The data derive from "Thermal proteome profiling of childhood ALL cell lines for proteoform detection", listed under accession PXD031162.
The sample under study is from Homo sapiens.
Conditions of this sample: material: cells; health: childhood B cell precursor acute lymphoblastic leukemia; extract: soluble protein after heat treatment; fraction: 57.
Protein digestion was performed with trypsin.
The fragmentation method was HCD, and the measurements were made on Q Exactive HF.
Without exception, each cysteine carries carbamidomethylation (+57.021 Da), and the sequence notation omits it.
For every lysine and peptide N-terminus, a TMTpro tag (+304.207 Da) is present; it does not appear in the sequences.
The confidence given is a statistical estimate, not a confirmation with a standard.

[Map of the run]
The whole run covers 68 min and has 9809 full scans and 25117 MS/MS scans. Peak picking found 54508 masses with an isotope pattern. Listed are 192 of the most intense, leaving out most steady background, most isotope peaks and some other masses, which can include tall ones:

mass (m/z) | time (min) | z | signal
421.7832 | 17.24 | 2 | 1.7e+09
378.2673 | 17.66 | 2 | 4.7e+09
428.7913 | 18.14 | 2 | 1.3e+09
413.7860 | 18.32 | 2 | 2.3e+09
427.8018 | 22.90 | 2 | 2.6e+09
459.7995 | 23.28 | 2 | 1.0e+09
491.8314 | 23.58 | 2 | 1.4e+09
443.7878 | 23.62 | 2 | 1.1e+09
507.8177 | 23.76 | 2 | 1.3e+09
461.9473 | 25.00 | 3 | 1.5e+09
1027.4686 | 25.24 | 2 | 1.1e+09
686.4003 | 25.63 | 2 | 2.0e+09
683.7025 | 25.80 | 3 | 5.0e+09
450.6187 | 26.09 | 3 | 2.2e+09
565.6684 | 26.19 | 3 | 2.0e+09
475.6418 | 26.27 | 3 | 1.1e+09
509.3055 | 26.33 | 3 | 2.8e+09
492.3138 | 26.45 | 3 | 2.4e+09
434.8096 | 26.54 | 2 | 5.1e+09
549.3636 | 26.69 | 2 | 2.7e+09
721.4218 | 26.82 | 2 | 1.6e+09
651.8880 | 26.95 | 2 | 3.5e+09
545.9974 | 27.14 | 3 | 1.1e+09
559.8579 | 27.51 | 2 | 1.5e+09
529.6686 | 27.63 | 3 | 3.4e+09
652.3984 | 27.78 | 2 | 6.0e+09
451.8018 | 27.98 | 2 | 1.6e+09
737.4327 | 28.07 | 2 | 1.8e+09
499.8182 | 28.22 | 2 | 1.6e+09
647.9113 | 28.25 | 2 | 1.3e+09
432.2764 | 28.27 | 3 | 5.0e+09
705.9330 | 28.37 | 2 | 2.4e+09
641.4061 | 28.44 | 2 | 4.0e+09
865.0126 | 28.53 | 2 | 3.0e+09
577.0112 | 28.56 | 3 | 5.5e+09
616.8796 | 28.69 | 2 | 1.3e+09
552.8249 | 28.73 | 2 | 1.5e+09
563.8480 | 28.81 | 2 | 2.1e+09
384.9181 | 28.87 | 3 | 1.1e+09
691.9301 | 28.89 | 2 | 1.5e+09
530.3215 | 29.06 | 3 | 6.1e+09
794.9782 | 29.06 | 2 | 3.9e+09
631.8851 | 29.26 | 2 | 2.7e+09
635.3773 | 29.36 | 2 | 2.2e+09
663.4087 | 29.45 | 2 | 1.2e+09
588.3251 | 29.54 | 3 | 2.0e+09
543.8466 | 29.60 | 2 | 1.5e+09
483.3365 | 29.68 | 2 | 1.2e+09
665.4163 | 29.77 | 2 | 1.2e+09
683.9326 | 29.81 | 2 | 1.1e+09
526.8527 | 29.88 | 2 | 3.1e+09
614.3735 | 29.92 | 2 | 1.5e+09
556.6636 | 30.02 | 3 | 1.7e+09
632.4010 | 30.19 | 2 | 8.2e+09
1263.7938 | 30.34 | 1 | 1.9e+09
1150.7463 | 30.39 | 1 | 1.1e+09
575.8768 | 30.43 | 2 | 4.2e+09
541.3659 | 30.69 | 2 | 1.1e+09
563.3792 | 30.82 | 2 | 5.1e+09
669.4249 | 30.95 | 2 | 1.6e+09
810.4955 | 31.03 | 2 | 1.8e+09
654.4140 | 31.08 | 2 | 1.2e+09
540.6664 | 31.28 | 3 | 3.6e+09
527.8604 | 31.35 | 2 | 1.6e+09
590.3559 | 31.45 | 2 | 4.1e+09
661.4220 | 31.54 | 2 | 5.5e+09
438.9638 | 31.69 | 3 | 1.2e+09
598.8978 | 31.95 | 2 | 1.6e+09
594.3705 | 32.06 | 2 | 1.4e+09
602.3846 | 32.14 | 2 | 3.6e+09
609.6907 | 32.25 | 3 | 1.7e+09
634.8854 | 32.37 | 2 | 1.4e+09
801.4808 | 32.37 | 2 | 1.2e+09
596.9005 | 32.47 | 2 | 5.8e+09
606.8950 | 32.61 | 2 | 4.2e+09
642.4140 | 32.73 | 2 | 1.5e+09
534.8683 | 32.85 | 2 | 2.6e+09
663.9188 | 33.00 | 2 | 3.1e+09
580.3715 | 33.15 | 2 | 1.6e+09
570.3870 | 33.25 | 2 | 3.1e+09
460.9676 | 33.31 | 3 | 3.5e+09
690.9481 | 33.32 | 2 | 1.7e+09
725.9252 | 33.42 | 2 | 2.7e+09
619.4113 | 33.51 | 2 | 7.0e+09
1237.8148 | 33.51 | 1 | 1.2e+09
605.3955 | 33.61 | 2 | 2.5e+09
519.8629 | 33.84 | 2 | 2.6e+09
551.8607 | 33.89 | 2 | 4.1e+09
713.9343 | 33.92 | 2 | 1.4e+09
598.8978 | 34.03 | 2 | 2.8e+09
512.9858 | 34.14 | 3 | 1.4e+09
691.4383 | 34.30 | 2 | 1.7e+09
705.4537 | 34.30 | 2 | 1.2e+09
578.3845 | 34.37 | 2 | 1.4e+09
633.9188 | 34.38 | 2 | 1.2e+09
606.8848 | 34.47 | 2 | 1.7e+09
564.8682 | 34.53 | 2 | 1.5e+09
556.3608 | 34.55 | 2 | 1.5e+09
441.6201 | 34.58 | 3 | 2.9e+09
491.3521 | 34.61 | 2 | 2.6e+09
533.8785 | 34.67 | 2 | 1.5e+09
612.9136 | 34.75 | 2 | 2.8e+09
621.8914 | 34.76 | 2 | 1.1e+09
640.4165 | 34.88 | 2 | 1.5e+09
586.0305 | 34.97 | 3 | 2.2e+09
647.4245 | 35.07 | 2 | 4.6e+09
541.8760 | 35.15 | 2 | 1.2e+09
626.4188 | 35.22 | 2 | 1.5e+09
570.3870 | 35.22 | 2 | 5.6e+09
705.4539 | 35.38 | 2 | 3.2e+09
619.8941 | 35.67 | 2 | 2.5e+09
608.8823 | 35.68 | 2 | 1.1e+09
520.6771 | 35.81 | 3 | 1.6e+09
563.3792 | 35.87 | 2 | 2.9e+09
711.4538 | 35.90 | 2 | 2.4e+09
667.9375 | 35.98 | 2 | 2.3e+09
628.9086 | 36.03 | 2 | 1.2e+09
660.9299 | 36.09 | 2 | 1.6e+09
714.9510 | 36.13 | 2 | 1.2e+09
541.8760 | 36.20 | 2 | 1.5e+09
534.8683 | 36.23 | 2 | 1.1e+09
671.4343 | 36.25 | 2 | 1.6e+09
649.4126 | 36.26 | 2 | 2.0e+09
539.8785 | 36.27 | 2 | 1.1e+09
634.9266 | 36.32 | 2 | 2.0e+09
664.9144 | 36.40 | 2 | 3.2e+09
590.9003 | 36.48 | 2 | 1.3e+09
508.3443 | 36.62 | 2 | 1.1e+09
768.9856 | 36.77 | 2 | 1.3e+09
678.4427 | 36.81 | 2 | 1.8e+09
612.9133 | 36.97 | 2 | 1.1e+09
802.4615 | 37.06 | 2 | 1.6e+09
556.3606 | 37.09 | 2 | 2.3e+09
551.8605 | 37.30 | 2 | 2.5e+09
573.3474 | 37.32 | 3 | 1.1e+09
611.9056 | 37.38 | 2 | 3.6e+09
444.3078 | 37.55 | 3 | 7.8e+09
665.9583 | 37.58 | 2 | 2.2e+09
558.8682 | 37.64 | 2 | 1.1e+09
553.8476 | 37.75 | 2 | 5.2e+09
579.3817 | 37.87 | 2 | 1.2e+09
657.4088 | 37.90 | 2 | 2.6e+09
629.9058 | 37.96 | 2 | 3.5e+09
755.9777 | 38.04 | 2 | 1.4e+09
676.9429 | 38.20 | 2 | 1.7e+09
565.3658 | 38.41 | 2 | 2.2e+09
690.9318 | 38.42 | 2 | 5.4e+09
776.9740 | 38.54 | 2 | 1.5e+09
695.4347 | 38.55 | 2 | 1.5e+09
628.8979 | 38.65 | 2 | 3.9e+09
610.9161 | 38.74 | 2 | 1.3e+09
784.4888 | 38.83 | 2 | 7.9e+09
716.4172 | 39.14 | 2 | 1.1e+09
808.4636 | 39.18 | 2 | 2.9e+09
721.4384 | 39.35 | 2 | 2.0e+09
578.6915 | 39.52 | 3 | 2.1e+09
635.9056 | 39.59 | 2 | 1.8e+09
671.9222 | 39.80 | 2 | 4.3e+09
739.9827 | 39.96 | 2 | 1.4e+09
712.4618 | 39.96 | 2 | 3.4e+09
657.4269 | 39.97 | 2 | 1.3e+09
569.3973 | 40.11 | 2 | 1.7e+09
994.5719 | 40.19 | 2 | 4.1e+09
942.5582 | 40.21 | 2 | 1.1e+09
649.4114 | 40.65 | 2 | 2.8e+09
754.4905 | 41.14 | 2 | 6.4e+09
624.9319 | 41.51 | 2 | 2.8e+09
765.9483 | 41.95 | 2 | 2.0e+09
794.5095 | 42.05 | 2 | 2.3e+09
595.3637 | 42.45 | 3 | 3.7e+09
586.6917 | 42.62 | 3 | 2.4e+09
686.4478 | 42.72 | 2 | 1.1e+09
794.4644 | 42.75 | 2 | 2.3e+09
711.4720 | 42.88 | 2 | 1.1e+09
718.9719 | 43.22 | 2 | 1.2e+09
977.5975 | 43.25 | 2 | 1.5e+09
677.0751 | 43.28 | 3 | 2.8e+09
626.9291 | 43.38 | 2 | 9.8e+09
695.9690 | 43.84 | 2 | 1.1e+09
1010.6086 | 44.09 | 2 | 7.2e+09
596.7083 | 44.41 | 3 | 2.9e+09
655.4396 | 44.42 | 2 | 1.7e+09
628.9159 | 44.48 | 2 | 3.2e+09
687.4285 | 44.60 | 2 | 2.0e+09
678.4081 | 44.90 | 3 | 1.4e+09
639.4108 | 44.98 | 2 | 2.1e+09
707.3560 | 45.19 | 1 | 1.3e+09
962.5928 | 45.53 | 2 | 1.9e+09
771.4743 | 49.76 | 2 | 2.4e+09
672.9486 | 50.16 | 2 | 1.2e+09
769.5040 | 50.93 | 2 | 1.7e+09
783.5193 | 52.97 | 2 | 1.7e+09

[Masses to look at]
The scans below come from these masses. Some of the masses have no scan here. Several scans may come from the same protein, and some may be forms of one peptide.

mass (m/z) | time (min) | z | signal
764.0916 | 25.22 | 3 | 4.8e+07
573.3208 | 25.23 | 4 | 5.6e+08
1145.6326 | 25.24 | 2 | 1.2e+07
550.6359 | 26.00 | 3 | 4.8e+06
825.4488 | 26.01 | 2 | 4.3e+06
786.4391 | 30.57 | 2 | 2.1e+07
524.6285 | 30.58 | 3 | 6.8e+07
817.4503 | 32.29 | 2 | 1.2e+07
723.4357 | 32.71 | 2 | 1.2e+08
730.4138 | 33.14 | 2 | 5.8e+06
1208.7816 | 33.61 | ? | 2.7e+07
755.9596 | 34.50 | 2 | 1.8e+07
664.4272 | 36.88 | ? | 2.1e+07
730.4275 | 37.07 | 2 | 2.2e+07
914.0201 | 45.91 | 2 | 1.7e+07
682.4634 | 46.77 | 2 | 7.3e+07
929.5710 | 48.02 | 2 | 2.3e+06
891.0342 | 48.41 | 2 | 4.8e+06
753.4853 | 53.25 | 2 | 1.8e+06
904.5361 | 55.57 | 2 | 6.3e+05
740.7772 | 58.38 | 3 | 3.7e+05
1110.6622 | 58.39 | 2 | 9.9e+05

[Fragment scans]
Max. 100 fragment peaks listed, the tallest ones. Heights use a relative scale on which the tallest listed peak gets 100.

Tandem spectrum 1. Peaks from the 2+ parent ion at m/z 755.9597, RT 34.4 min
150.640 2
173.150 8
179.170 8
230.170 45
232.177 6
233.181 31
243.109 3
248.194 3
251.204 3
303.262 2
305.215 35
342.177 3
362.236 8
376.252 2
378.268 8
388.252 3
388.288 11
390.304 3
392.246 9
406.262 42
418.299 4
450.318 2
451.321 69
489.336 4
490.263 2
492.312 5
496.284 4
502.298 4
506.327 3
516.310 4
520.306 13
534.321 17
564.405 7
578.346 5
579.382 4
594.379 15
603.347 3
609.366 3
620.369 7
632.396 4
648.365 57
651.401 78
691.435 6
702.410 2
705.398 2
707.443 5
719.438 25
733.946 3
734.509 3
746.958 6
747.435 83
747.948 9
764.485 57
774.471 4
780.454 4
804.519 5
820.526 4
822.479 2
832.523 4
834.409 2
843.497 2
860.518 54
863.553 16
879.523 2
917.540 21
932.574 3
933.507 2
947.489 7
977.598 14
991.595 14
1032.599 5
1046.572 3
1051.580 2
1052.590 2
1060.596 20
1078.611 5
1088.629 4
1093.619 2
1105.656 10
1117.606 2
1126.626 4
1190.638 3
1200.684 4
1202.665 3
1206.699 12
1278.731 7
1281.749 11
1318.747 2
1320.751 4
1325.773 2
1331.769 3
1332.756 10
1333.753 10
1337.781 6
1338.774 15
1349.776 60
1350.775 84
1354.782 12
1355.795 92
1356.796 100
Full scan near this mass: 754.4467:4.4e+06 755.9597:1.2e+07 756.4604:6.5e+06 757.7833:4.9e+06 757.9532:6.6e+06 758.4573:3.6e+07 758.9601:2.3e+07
Candidate: TQNVLGE(me)K (prob. 90%)
Protein: Small ribosomal subunit protein uS3 (RPS3, P23396)
Assignments: 243.109 (int(QN)), 305.215 (intact tag), 342.177 (int(QNV)), 378.268 (a1), 406.262 (b1), 451.321 (y1), 506.327 (a2), 516.310 (b2-H2O), 534.321 (b2), 594.379 (y2), 620.369 (a3), 648.365 (b3), 651.401 (y3), 719.438 (a4), 746.958 (precursor-H2O++), 747.435 (b4), 764.485 (y4), 832.523 (a5), 843.497 (b5-NH3), 860.518 (b5), 863.553 (y5), 917.540 (b6), 977.598 (y6), 1032.599 (a7), 1060.596 (b7), 1088.629 (y7-NH3), 1105.656 (y7)

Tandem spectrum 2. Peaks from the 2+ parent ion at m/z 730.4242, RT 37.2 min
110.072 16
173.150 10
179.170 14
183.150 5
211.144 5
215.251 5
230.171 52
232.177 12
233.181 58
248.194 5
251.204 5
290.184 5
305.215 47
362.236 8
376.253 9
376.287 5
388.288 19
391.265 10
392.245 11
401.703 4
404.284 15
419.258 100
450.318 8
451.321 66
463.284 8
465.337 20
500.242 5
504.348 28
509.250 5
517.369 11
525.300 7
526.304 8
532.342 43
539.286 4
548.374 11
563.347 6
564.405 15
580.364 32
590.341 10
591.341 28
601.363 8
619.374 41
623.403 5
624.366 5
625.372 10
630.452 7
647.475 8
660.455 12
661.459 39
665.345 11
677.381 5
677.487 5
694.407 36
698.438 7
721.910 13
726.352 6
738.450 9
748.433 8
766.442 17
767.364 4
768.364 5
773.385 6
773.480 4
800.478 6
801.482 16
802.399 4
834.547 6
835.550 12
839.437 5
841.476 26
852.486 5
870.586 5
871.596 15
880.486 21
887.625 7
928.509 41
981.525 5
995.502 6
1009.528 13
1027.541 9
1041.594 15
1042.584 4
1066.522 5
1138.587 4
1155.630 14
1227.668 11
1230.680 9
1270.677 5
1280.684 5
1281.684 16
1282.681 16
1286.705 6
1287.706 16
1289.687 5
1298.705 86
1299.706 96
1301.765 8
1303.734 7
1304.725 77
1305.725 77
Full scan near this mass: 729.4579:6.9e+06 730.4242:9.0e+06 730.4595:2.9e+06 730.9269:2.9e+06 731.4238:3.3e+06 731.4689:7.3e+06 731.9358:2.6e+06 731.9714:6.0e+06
Candidate: no reliable match

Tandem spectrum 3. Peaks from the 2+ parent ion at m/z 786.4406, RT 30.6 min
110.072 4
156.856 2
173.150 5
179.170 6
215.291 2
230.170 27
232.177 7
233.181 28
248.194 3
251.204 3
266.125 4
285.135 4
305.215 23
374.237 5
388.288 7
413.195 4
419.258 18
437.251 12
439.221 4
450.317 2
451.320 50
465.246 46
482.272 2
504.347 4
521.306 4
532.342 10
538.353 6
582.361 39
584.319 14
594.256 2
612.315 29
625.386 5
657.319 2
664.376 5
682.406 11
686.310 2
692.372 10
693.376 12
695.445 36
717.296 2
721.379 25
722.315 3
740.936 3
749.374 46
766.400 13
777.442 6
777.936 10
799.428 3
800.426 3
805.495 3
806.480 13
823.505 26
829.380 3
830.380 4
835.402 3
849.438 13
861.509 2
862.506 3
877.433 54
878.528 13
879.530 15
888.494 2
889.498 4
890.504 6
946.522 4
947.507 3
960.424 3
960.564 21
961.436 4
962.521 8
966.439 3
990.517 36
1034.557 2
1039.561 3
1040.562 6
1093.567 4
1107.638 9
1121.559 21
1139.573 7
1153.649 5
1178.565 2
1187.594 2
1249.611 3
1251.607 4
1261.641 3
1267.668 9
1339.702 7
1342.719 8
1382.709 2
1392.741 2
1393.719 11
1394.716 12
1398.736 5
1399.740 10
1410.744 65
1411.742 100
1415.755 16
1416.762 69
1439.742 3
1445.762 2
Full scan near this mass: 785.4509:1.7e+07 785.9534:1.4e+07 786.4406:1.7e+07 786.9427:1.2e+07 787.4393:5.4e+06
Candidate: CFHQLMK (prob. 99%)
Protein: Thymidylate kinase (DTYMK, P23919)
Assignments: 110.072 (Imm-H), 266.125 (int(HQ)), 285.135 (int(FH)), 305.215 (intact tag), 413.195 (int(FHQ)), 437.251 (a1), 439.221 (b4++), 451.320 (y1), 465.246 (b1), 582.361 (y2), 584.319 (a2), 612.315 (b2), 695.445 (y3), 721.379 (a3), 749.374 (b3), 805.495 (y4-H2O), 806.480 (y4-NH3), 823.505 (y4), 849.438 (a4), 877.433 (b4), 960.564 (y5), 962.521 (a5), 990.517 (b5), 1093.567 (a6), 1107.638 (y6), 1121.559 (b6)

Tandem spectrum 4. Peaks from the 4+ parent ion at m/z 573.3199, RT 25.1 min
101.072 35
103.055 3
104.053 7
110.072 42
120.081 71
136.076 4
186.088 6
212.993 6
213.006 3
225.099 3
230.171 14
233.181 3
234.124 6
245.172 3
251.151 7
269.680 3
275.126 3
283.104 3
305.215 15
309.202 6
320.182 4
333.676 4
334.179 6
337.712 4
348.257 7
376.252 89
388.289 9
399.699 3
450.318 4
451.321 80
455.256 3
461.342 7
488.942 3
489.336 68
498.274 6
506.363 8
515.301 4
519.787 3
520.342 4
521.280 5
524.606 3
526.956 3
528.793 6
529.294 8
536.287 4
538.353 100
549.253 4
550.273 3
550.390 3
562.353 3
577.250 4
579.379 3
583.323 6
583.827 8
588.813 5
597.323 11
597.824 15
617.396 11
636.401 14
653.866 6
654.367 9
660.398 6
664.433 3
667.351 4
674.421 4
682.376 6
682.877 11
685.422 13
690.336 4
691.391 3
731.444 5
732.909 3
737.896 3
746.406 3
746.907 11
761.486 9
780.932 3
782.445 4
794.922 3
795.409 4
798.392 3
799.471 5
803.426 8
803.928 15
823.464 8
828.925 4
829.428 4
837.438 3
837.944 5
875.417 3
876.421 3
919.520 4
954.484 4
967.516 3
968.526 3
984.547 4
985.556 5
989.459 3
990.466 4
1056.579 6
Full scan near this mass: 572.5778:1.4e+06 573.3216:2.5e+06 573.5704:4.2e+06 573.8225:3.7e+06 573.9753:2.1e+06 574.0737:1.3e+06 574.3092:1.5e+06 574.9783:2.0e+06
Candidate: AIQGGTSHHLGQNFSK (prob. 99%)
Protein: Bifunctional glutamate/proline--tRNA ligase (EPRS1, P07814)
Assignments: 101.072 (Imm-Q), 110.072 (Imm-H), 120.081 (Imm-F), 186.088 (int(QG)), 225.099 (int(SH)), 251.151 (int(HL)), 269.680 (y2++), 275.126 (int(HH)), 305.215 (intact tag), 348.257 (a1), 376.252 (b1), 451.321 (y1), 455.256 (b11+++), 461.342 (a2), 489.336 (b2), 519.787 (b8-H2O++), 520.342 (y2-H2O), 528.793 (b8++), 529.294 (b8++ isotope), 538.353 (y2), 588.813 (b9-NH3++), 597.323 (b9++), 597.824 (b9++ isotope), 617.396 (b3), 653.866 (b10++), 654.367 (b10++ isotope), 674.421 (b4), 682.376 (b11++), 685.422 (y3), 731.444 (b5), 737.896 (b12-NH3++), 746.406 (b12++), 782.445 (y4-NH3), 799.471 (y4), 803.426 (b13++), 828.925 (y13-NH3++), 829.428 (y13-NH3++ isotope), 837.438 (y13++), 837.944 (y13++ isotope), 919.520 (b7), 967.516 (y6-NH3), 968.526 (y6-NH3 isotope), 984.547 (y6), 985.556 (y6 isotope), 1056.579 (b8)

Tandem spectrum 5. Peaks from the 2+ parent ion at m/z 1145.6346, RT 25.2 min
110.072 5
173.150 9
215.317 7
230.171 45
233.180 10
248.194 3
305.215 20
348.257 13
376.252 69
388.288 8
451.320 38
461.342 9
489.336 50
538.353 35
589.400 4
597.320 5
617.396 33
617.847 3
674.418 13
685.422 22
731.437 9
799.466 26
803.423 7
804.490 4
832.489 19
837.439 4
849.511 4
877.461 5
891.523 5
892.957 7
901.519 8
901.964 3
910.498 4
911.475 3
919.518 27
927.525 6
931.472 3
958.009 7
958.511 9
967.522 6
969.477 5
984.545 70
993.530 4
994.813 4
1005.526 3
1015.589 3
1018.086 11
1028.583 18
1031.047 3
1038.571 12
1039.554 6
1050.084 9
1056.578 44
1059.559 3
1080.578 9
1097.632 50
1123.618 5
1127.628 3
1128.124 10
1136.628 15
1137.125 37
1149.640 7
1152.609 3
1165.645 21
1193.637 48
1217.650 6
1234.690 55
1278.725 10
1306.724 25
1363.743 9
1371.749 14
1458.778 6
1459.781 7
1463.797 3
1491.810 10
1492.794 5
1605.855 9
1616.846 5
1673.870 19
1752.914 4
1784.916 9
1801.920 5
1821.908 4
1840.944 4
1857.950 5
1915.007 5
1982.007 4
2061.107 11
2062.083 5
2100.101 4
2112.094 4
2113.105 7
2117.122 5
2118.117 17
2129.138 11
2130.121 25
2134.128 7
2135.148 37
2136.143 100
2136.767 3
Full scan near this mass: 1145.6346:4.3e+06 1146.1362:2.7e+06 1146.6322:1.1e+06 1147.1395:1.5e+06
Same neutral mass as scan 4, in a different charge state and at about the same time. The peaks in common include scan 4's b9++, b13++, y1, y2, y3, y4, y6 and y13++.
Candidate: AIQGGTSHHLGQNFSK (prob. 99%)
Protein: Bifunctional glutamate/proline--tRNA ligase (EPRS1, P07814)
Assignments: 110.072 (Imm-H), 305.215 (intact tag), 348.257 (a1), 376.252 (b1), 451.320 (y1), 461.342 (a2), 489.336 (b2), 538.353 (y2), 589.400 (a3), 597.320 (b9++), 617.396 (b3), 617.847 (y8++), 674.418 (b4), 685.422 (y3), 731.437 (b5), 799.466 (y4), 803.423 (b13++), 804.490 (a6), 832.489 (b6), 837.439 (y13++), 891.523 (a7), 892.957 (y14-NH3++), 910.498 (y5-NH3), 911.475 (b15-H2O++), 919.518 (b7), 927.525 (y5), 958.009 (y15++), 958.511 (y15++ isotope), 967.522 (y6-NH3), 984.545 (y6), 1028.583 (a8), 1038.571 (b8-H2O), 1039.554 (b8-NH3), 1056.578 (b8), 1097.632 (y7), 1136.628 (precursor-H2O++), 1137.125 (precursor-NH3++), 1165.645 (a9), 1193.637 (b9), 1234.690 (y8), 1278.725 (a10), 1306.724 (b10), 1363.743 (b11), 1371.749 (y9), 1458.778 (y10), 1459.781 (y10 isotope), 1463.797 (a12), 1491.810 (b12), 1605.855 (b13), 1616.846 (y12), 1673.870 (y13), 1752.914 (b14), 1784.916 (y14-NH3), 1801.920 (y14), 1915.007 (y15)

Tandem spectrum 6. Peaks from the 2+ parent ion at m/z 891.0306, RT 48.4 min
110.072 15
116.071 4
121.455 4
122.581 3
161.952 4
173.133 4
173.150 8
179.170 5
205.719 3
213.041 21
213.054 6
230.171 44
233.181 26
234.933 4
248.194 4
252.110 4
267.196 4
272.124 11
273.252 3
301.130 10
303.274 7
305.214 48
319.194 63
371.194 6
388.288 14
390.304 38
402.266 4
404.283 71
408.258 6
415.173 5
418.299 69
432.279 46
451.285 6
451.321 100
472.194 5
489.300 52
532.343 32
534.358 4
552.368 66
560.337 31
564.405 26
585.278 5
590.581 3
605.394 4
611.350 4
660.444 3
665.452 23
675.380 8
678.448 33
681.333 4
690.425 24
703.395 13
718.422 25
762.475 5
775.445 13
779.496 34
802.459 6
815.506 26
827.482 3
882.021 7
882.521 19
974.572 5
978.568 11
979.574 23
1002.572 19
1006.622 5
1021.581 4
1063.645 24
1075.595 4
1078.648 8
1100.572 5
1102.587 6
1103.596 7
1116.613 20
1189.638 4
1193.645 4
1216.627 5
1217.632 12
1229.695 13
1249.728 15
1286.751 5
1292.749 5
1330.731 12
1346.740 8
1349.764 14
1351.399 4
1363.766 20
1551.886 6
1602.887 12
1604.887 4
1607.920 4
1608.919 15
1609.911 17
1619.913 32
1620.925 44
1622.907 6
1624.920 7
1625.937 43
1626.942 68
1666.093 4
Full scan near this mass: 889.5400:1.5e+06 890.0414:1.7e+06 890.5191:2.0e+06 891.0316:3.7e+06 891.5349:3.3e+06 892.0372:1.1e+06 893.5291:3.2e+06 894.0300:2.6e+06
Candidate: INWGNLNITK (prob. 99%)
Protein: Bifunctional glutamate/proline--tRNA ligase (EPRS1, P07814)
Assignments: 305.214 (intact tag), 390.304 (a1), 418.299 (b1), 451.321 (y1), 472.194 (int(NWGN)), 532.343 (b2), 534.358 (y2-H2O), 552.368 (y2), 665.452 (y3), 690.425 (a3), 718.422 (b3), 762.475 (y4-NH3), 775.445 (b4), 779.496 (y4), 882.021 (precursor-H2O++), 882.521 (precursor-NH3++), 974.572 (a6), 1002.572 (b6), 1006.622 (y6), 1063.645 (y7), 1116.613 (b7), 1229.695 (b8), 1249.728 (y8), 1346.740 (y9-NH3), 1363.766 (y9)

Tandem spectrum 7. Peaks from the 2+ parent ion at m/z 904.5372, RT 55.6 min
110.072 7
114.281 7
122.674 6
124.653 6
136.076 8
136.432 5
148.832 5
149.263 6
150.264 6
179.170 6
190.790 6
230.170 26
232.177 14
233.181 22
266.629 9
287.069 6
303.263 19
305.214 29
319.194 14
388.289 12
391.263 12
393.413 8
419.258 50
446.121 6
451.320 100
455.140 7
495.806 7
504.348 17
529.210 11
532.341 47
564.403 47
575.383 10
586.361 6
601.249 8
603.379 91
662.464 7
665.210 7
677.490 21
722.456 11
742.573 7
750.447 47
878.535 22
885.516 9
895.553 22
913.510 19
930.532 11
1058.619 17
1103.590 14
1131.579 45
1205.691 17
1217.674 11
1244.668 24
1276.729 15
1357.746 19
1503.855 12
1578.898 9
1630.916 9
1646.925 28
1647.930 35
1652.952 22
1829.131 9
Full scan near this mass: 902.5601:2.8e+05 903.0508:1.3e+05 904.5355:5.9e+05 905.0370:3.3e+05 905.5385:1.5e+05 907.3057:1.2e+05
Candidate: NLAFYW(diox)ILK (prob. 90%)
Protein: Retinoid-inducible serine carboxypeptidase (SCPEP1, Q9HB40)
Assignments: 136.076 (Imm-Y), 305.214 (intact tag), 391.263 (a1), 419.258 (b1), 451.320 (y1), 504.348 (a2), 529.210 (int(FYW(diox))), 532.341 (b2), 564.403 (y2), 575.383 (a3), 603.379 (b3), 677.490 (y3), 722.456 (a4), 750.447 (b4), 878.535 (y4-NH3), 885.516 (a5), 895.553 (y4), 913.510 (b5), 1058.619 (y5), 1103.590 (a6), 1131.579 (b6), 1205.691 (y6), 1244.668 (b7), 1276.729 (y7), 1357.746 (b8)

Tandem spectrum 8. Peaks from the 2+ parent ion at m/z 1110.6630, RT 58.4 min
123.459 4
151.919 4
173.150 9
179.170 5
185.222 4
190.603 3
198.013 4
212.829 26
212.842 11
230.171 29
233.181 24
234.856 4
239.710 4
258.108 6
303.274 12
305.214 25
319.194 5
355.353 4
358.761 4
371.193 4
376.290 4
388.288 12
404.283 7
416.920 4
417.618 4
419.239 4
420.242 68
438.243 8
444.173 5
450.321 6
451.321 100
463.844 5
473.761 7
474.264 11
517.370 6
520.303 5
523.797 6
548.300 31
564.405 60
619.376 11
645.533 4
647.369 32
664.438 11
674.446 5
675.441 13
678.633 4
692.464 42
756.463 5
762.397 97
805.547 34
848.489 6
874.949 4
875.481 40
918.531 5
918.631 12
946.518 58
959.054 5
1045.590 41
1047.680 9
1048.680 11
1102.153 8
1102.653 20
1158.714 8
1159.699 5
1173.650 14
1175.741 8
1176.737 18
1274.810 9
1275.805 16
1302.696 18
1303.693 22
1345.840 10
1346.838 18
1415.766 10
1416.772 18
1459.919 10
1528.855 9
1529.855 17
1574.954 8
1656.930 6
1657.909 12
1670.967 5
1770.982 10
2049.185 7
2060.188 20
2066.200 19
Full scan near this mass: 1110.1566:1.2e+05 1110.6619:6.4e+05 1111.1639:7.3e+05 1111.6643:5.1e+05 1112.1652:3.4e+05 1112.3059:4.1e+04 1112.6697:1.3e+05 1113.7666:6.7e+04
Candidate: DQVDIAVQELLQLK (prob. 99%)
Protein: Bifunctional glutamate/proline--tRNA ligase (EPRS1, P07814)
Assignments: 258.108 (int(QE)), 305.214 (intact tag), 371.193 (int(QEL)), 420.242 (b1), 451.321 (y1), 520.303 (a2), 548.300 (b2), 564.405 (y2), 619.376 (a3), 647.369 (b3), 675.441 (y3-NH3), 692.464 (y3), 762.397 (b4), 805.547 (y4), 875.481 (b5), 918.631 (y5), 946.518 (b6), 1045.590 (b7), 1047.680 (y6), 1048.680 (y6 isotope), 1102.153 (precursor-NH3++), 1158.714 (y7-NH3), 1173.650 (b8), 1175.741 (y7), 1274.810 (y8), 1302.696 (b9), 1303.693 (b9 isotope), 1345.840 (y9), 1415.766 (b10), 1528.855 (b11), 1656.930 (b12)

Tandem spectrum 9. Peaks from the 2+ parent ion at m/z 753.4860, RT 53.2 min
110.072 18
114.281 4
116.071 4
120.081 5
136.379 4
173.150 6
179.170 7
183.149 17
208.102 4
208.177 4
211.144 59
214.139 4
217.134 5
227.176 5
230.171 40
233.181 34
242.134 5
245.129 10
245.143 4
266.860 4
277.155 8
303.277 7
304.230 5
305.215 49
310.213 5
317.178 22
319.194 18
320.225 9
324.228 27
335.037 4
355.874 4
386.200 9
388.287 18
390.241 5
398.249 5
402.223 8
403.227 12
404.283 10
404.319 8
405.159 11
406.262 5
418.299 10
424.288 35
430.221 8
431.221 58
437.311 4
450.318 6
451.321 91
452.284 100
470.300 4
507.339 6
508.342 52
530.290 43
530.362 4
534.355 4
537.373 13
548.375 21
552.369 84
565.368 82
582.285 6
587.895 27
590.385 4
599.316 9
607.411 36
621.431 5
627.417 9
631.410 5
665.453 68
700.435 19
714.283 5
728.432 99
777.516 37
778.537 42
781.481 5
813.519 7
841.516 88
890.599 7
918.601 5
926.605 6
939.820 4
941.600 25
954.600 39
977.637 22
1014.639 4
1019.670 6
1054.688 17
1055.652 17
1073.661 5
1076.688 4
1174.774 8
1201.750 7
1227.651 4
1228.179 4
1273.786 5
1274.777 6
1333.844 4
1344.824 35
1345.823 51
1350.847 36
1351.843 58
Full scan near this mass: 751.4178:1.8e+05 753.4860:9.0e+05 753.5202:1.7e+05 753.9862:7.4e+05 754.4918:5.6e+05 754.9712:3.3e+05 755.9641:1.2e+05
Candidate: FLYIITK (prob. 90%); else FLYLLTK (prob. 5%)
The sequence fits with Ile and with Leu.
Protein: Tubulin-specific chaperone D (TBCD, Q9BTW9) (or a close relative)
Assignments, taking the likeliest candidate: 120.081 (Imm-F), 227.176 (int(II)), 277.155 (int(LY)), 305.215 (intact tag), 390.241 (int(LYI)), 424.288 (a1), 451.321 (y1), 452.284 (b1), 534.355 (y2-H2O), 537.373 (a2), 552.369 (y2), 565.368 (b2), 665.453 (y3), 700.435 (a3), 728.432 (b3), 778.537 (y4), 813.519 (a4), 841.516 (b4), 926.605 (a5), 941.600 (y5), 954.600 (b5), 1054.688 (y6), 1055.652 (b6)

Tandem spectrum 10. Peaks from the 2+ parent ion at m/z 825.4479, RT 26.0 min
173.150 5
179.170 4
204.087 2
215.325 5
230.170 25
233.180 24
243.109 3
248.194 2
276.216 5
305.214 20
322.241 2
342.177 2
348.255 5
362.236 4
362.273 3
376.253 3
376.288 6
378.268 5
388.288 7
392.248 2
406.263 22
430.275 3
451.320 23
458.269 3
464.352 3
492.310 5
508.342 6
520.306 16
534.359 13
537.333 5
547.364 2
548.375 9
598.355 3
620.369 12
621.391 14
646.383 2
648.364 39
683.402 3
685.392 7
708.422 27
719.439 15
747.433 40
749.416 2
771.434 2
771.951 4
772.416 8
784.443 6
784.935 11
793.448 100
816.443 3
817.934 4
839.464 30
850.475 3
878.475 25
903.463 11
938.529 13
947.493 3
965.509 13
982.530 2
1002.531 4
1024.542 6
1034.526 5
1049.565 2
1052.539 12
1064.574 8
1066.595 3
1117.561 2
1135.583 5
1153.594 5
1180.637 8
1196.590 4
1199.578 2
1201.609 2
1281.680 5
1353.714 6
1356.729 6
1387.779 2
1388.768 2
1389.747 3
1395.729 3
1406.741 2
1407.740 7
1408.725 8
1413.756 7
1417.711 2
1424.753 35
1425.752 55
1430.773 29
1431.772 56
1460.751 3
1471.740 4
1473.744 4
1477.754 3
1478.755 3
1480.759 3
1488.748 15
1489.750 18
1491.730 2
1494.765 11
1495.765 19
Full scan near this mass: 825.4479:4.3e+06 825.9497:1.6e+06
Candidate: TNQVMSSM(ox)K (prob. 99%)
Protein: RUN and FYVE domain-containing protein 1 (RUFY1, Q96T51)
Assignments: 305.214 (intact tag), 342.177 (int(NQV)), 378.268 (a1), 406.263 (b1), 451.320 (y1), 492.310 (a2), 520.306 (b2), 534.359 (y2-CH4SO), 598.355 (y2), 620.369 (a3), 621.391 (y3-CH4SO), 648.364 (b3), 685.392 (y3), 708.422 (y4-CH4SO), 719.439 (a4), 747.433 (b4), 772.416 (y4), 793.448 (precursor-CH4SO++), 816.443 (precursor-H2O++), 839.464 (y5-CH4SO), 850.475 (a5), 878.475 (b5), 903.463 (y5), 938.529 (y6-CH4SO), 947.493 (b6-H2O), 965.509 (b6), 1002.531 (y6), 1024.542 (a7), 1034.526 (b7-H2O), 1052.539 (b7), 1066.595 (y7-CH4SO), 1135.583 (b8-CH4SO), 1180.637 (y8-CH4SO), 1199.578 (b8)

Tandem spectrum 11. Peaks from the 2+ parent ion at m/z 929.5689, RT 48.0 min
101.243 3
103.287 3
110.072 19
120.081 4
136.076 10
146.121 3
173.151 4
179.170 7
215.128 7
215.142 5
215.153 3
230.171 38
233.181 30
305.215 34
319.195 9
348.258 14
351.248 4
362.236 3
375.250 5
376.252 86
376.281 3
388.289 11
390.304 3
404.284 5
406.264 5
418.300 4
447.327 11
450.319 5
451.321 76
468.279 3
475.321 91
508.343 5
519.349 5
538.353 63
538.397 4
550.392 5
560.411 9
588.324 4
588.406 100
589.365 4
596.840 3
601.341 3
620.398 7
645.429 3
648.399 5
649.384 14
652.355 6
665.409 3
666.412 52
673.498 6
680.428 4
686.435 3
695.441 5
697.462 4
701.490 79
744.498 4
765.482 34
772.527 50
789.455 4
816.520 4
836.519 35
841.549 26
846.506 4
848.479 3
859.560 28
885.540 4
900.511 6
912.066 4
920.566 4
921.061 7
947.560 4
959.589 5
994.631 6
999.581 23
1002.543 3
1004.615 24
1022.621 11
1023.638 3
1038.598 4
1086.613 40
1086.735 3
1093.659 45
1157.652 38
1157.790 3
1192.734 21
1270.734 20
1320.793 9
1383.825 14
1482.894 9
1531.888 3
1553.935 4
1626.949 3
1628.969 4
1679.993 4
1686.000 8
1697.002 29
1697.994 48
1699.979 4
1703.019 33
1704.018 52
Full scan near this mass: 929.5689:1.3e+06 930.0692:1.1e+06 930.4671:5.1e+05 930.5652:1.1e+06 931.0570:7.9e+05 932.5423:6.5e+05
Candidate: AVLLASYAVQSK (prob. 99%)
Protein: Moesin (MSN, P26038)
Assignments: 136.076 (Imm-Y), 305.215 (intact tag), 348.258 (a1), 376.252 (b1), 447.327 (a2), 451.321 (y1), 475.321 (b2), 538.353 (y2), 560.411 (a3), 588.406 (b3), 648.399 (y3-H2O), 649.384 (y3-NH3), 666.412 (y3), 673.498 (a4), 701.490 (b4), 765.482 (y4), 772.527 (b5), 836.519 (y5), 841.549 (b6-H2O), 859.560 (b6), 920.566 (precursor-H2O++), 921.061 (precursor-NH3++), 994.631 (a7), 999.581 (y6), 1004.615 (b7-H2O), 1022.621 (b7), 1086.613 (y7), 1093.659 (b8), 1157.652 (y8), 1192.734 (b9), 1270.734 (y9), 1320.793 (b10), 1383.825 (y10), 1482.894 (y11)

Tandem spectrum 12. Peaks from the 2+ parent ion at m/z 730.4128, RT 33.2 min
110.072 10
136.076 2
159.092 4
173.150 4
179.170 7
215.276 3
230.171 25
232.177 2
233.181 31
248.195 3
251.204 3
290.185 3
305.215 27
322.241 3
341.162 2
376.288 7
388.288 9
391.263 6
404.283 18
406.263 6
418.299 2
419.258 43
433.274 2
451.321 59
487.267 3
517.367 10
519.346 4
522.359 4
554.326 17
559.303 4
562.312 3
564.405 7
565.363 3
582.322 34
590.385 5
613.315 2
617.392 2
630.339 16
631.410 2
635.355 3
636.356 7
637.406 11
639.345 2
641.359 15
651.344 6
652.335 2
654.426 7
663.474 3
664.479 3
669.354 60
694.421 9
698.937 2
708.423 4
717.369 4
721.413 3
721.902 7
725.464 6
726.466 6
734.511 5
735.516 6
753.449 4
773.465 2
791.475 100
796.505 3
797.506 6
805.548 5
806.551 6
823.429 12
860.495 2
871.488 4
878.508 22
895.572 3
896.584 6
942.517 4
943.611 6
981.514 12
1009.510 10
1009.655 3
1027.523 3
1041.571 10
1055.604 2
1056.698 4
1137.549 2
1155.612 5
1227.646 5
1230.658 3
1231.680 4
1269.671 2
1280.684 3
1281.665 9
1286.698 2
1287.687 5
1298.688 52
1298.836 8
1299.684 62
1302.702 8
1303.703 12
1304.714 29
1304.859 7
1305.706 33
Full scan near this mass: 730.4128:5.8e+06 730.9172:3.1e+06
Candidate: NYSPGWK (prob. 99%)
Protein: Bifunctional glutamate/proline--tRNA ligase (EPRS1, P07814)
Assignments: 136.076 (Imm-Y), 159.092 (Imm-W), 305.215 (intact tag), 341.162 (int(PGW)), 391.263 (a1), 419.258 (b1), 451.321 (y1), 554.326 (a2), 582.322 (b2), 637.406 (y2), 641.359 (a3), 651.344 (b3-H2O), 669.354 (b3), 694.421 (y3), 721.413 (precursor-H2O++), 721.902 (precursor-NH3++), 773.465 (y4-H2O), 791.475 (y4), 823.429 (b5), 860.495 (y5-H2O), 878.508 (y5), 981.514 (a6), 1009.510 (b6), 1041.571 (y6)

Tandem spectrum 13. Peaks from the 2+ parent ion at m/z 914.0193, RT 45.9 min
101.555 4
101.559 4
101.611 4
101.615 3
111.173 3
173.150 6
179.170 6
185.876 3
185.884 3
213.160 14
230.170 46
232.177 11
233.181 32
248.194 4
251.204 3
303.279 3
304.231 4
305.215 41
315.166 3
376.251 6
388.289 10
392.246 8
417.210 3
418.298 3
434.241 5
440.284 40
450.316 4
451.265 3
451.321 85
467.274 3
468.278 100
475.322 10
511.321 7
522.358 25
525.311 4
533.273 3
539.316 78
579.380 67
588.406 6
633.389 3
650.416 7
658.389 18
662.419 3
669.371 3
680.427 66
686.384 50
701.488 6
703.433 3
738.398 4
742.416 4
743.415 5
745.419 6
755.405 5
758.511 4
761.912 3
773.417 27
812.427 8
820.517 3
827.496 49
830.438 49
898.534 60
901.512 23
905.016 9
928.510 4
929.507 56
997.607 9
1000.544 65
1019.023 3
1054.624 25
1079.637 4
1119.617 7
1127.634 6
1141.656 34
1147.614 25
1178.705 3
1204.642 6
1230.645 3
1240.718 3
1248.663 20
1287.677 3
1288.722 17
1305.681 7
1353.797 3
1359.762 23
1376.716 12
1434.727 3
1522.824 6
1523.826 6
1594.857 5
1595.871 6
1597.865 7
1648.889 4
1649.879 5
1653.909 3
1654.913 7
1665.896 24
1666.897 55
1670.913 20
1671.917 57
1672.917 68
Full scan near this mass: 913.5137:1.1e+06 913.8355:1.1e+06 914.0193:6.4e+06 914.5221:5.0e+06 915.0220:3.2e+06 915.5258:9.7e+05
Candidate: YAFSGVAFTGAK (prob. 99%)
Protein: Thymidylate kinase (DTYMK, P23919)
Assignments: 305.215 (intact tag), 315.166 (int(SGVA)), 440.284 (a1), 451.321 (y1), 468.278 (b1), 511.321 (a2), 522.358 (y2), 539.316 (b2), 579.380 (y3), 658.389 (a3), 662.419 (y4-H2O), 680.427 (y4), 686.384 (b3), 745.419 (a4), 755.405 (b4-H2O), 773.417 (b4), 812.427 (b5-H2O), 827.496 (y5), 830.438 (b5), 898.534 (y6), 901.512 (a6), 905.016 (precursor-H2O++), 929.507 (b6), 997.607 (y7), 1000.544 (b7), 1054.624 (y8), 1119.617 (a8), 1141.656 (y9), 1147.614 (b8), 1230.645 (b9-H2O), 1248.663 (b9), 1287.677 (b10-H2O), 1288.722 (y10), 1305.681 (b10), 1359.762 (y11), 1376.716 (b11)

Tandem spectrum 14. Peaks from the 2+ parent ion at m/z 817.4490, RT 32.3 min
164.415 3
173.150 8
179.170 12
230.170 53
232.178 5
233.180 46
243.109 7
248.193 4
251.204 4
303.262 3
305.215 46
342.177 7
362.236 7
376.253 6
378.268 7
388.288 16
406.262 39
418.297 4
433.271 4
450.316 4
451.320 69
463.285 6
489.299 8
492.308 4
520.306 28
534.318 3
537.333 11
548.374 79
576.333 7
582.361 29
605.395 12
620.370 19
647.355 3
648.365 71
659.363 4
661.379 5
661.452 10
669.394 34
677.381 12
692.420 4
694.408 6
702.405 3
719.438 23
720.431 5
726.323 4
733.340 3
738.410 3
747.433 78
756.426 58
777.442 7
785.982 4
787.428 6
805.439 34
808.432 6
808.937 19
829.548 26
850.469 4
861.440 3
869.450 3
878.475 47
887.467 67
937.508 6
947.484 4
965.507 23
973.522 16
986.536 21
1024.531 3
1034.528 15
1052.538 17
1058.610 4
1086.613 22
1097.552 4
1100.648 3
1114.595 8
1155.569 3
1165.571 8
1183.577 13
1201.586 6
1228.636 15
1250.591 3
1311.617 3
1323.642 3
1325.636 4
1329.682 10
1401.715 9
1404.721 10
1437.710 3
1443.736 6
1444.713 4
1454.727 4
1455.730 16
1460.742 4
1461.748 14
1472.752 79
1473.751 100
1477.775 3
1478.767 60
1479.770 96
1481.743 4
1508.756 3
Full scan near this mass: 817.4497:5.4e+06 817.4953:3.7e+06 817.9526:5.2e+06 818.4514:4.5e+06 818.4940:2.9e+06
Compared with scan 10, the neutral mass is about 16.00 Da lighter. The peaks in common include that scan's b1, b2, b3, b4, b5, b6, b7 and y1. Moved by the same mass: scan 10's b8 to 1183.577, y2 to 582.361, y3 to 669.394, y4 to 756.426, y5 to 887.467.
Candidate: TNQVMSSMK (prob. 99%)
Protein: RUN and FYVE domain-containing protein 1 (RUFY1, Q96T51)
Assignments: 243.109 (int(NQ)), 305.215 (intact tag), 342.177 (int(NQV)), 378.268 (a1), 406.262 (b1), 451.320 (y1), 492.308 (a2), 520.306 (b2), 582.361 (y2), 620.370 (a3), 648.365 (b3), 669.394 (y3), 719.438 (a4), 738.410 (y4-H2O), 747.433 (b4), 756.426 (y4), 808.937 (precursor-NH3++), 861.440 (b5-NH3), 869.450 (y5-H2O), 878.475 (b5), 887.467 (y5), 937.508 (a6), 965.507 (b6), 986.536 (y6), 1034.528 (b7-H2O), 1052.538 (b7), 1114.595 (y7), 1165.571 (b8-H2O), 1183.577 (b8), 1228.636 (y8)

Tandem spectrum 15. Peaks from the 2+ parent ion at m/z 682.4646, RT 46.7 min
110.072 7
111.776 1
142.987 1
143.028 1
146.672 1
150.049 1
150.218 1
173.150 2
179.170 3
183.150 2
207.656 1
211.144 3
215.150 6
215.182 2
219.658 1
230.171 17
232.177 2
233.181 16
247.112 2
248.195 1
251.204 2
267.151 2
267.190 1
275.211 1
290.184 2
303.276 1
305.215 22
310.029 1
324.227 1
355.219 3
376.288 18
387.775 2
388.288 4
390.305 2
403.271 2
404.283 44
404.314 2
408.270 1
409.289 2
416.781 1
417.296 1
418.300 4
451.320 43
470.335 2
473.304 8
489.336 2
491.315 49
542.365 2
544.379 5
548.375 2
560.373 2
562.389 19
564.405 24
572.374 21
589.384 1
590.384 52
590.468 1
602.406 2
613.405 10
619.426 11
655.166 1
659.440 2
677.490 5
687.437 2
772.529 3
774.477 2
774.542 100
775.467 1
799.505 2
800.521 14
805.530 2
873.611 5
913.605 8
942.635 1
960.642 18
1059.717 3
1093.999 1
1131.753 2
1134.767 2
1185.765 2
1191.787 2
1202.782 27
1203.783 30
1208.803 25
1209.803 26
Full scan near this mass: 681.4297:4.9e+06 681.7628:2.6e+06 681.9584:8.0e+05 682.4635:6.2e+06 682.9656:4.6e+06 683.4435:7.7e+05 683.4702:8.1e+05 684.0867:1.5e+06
Candidate: VSVPLLK (prob. 99%)
Protein: Tubulin-specific chaperone D (TBCD, Q9BTW9)
Assignments: 183.150 (int(PL-CO)), 211.144 (int(PL)), 305.215 (intact tag), 324.227 (int(PLL)), 376.288 (a1), 387.775 (y4++), 404.283 (b1), 451.320 (y1), 473.304 (b2-H2O), 491.315 (b2), 562.389 (a3), 564.405 (y2), 572.374 (b3-H2O), 590.384 (b3), 659.440 (a4), 677.490 (y3), 687.437 (b4), 772.529 (a5), 774.542 (y4), 800.521 (b5), 873.611 (y5), 913.605 (b6), 942.635 (y6-H2O), 960.642 (y6)

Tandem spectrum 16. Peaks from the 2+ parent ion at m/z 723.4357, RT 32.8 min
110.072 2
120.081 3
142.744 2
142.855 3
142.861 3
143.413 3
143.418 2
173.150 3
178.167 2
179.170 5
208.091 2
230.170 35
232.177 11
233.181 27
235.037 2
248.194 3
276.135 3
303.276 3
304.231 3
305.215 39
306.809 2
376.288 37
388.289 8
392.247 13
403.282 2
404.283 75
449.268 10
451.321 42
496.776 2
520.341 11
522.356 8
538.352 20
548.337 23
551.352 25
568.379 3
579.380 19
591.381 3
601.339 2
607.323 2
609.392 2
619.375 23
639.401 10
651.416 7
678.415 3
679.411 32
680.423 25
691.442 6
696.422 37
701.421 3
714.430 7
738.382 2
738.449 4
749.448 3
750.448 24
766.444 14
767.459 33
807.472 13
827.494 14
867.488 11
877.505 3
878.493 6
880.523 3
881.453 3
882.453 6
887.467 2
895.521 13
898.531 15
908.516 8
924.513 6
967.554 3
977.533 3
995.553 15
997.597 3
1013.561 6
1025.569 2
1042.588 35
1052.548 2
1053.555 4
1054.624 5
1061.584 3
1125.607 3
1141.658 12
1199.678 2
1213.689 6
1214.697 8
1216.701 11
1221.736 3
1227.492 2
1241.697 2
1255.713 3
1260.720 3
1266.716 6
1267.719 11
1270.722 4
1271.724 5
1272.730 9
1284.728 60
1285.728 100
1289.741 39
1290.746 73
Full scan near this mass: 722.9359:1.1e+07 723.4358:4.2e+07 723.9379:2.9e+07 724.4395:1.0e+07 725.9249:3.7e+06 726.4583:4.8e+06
Against scan 13, this peptide measures about 381.17 Da lighter. The peaks in common include that scan's y1, y2, y3, y4, y5, y6, y7 and y8. Shifted by that mass: scan 13's b4 to 392.247 (b1 here), b5 to 449.268 (b2 here), b6 to 548.337 (b3 here), b7 to 619.375 (b4 here), b8 to 766.444 (b5 here).
Candidate: SGVAFTGAK (prob. 99%)
Protein: Thymidylate kinase (DTYMK, P23919)
Assignments: 120.081 (Imm-F), 305.215 (intact tag), 392.247 (b1), 449.268 (b2), 451.321 (y1), 520.341 (a3), 522.356 (y2), 548.337 (b3), 579.380 (y3), 591.381 (a4), 619.375 (b4), 680.423 (y4), 714.430 (precursor-H2O++), 738.449 (a5), 766.444 (b5), 827.494 (y5), 867.488 (b6), 880.523 (y6-H2O), 898.531 (y6), 924.513 (b7), 967.554 (a8), 977.533 (b8-H2O), 995.553 (b8), 997.597 (y7), 1054.624 (y8)

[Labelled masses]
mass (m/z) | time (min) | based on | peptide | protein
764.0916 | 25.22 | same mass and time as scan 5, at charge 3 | AIQGGTSHHLGQNFSK | EPRS1
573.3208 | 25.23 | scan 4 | AIQGGTSHHLGQNFSK | EPRS1
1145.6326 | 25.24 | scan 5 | AIQGGTSHHLGQNFSK | EPRS1
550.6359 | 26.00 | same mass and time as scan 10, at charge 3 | TNQVMSSM(ox)K | RUFY1
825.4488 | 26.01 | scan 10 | TNQVMSSM(ox)K | RUFY1
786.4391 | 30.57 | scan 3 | CFHQLMK | DTYMK
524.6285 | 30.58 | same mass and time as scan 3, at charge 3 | CFHQLMK | DTYMK
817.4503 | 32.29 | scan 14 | TNQVMSSMK | RUFY1
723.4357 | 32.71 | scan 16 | SGVAFTGAK | DTYMK
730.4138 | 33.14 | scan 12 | NYSPGWK | EPRS1
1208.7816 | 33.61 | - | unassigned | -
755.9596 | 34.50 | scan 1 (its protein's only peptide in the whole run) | TQNVLGE(me)K | RPS3 (rests on one peptide)
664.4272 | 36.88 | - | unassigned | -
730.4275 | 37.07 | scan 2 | unassigned | -
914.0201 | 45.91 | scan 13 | YAFSGVAFTGAK | DTYMK
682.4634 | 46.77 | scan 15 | VSVPLLK | TBCD
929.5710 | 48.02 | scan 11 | AVLLASYAVQSK | MSN
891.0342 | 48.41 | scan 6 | INWGNLNITK | EPRS1
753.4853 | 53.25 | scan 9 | FLYIITK | TBCD (or a close relative)
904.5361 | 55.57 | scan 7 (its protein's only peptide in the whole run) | NLAFYW(diox)ILK | SCPEP1 (rests on one peptide)
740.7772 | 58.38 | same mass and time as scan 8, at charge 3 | DQVDIAVQELLQLK | EPRS1
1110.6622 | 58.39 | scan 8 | DQVDIAVQELLQLK | EPRS1

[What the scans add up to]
- Scans 3, 13 and 16: 3 peptides of Thymidylate kinase (DTYMK, P23919). These scans cover residues 98-109 and 163-169 of its 212 residues.
- Scans 4, 5, 6, 8 and 12: 4 peptides of Bifunctional glutamate/proline--tRNA ligase (EPRS1, P07814). These scans cover residues 569-578, 926-939, 1235-1250 and 1348-1354 of its 1512 residues.
- Scans 9 and 15: 2 peptides of Tubulin-specific chaperone D (TBCD, Q9BTW9). These scans cover residues 105-111 and 1039-1045 of its 1192 residues. 1 of the peptides could also come from a close relative.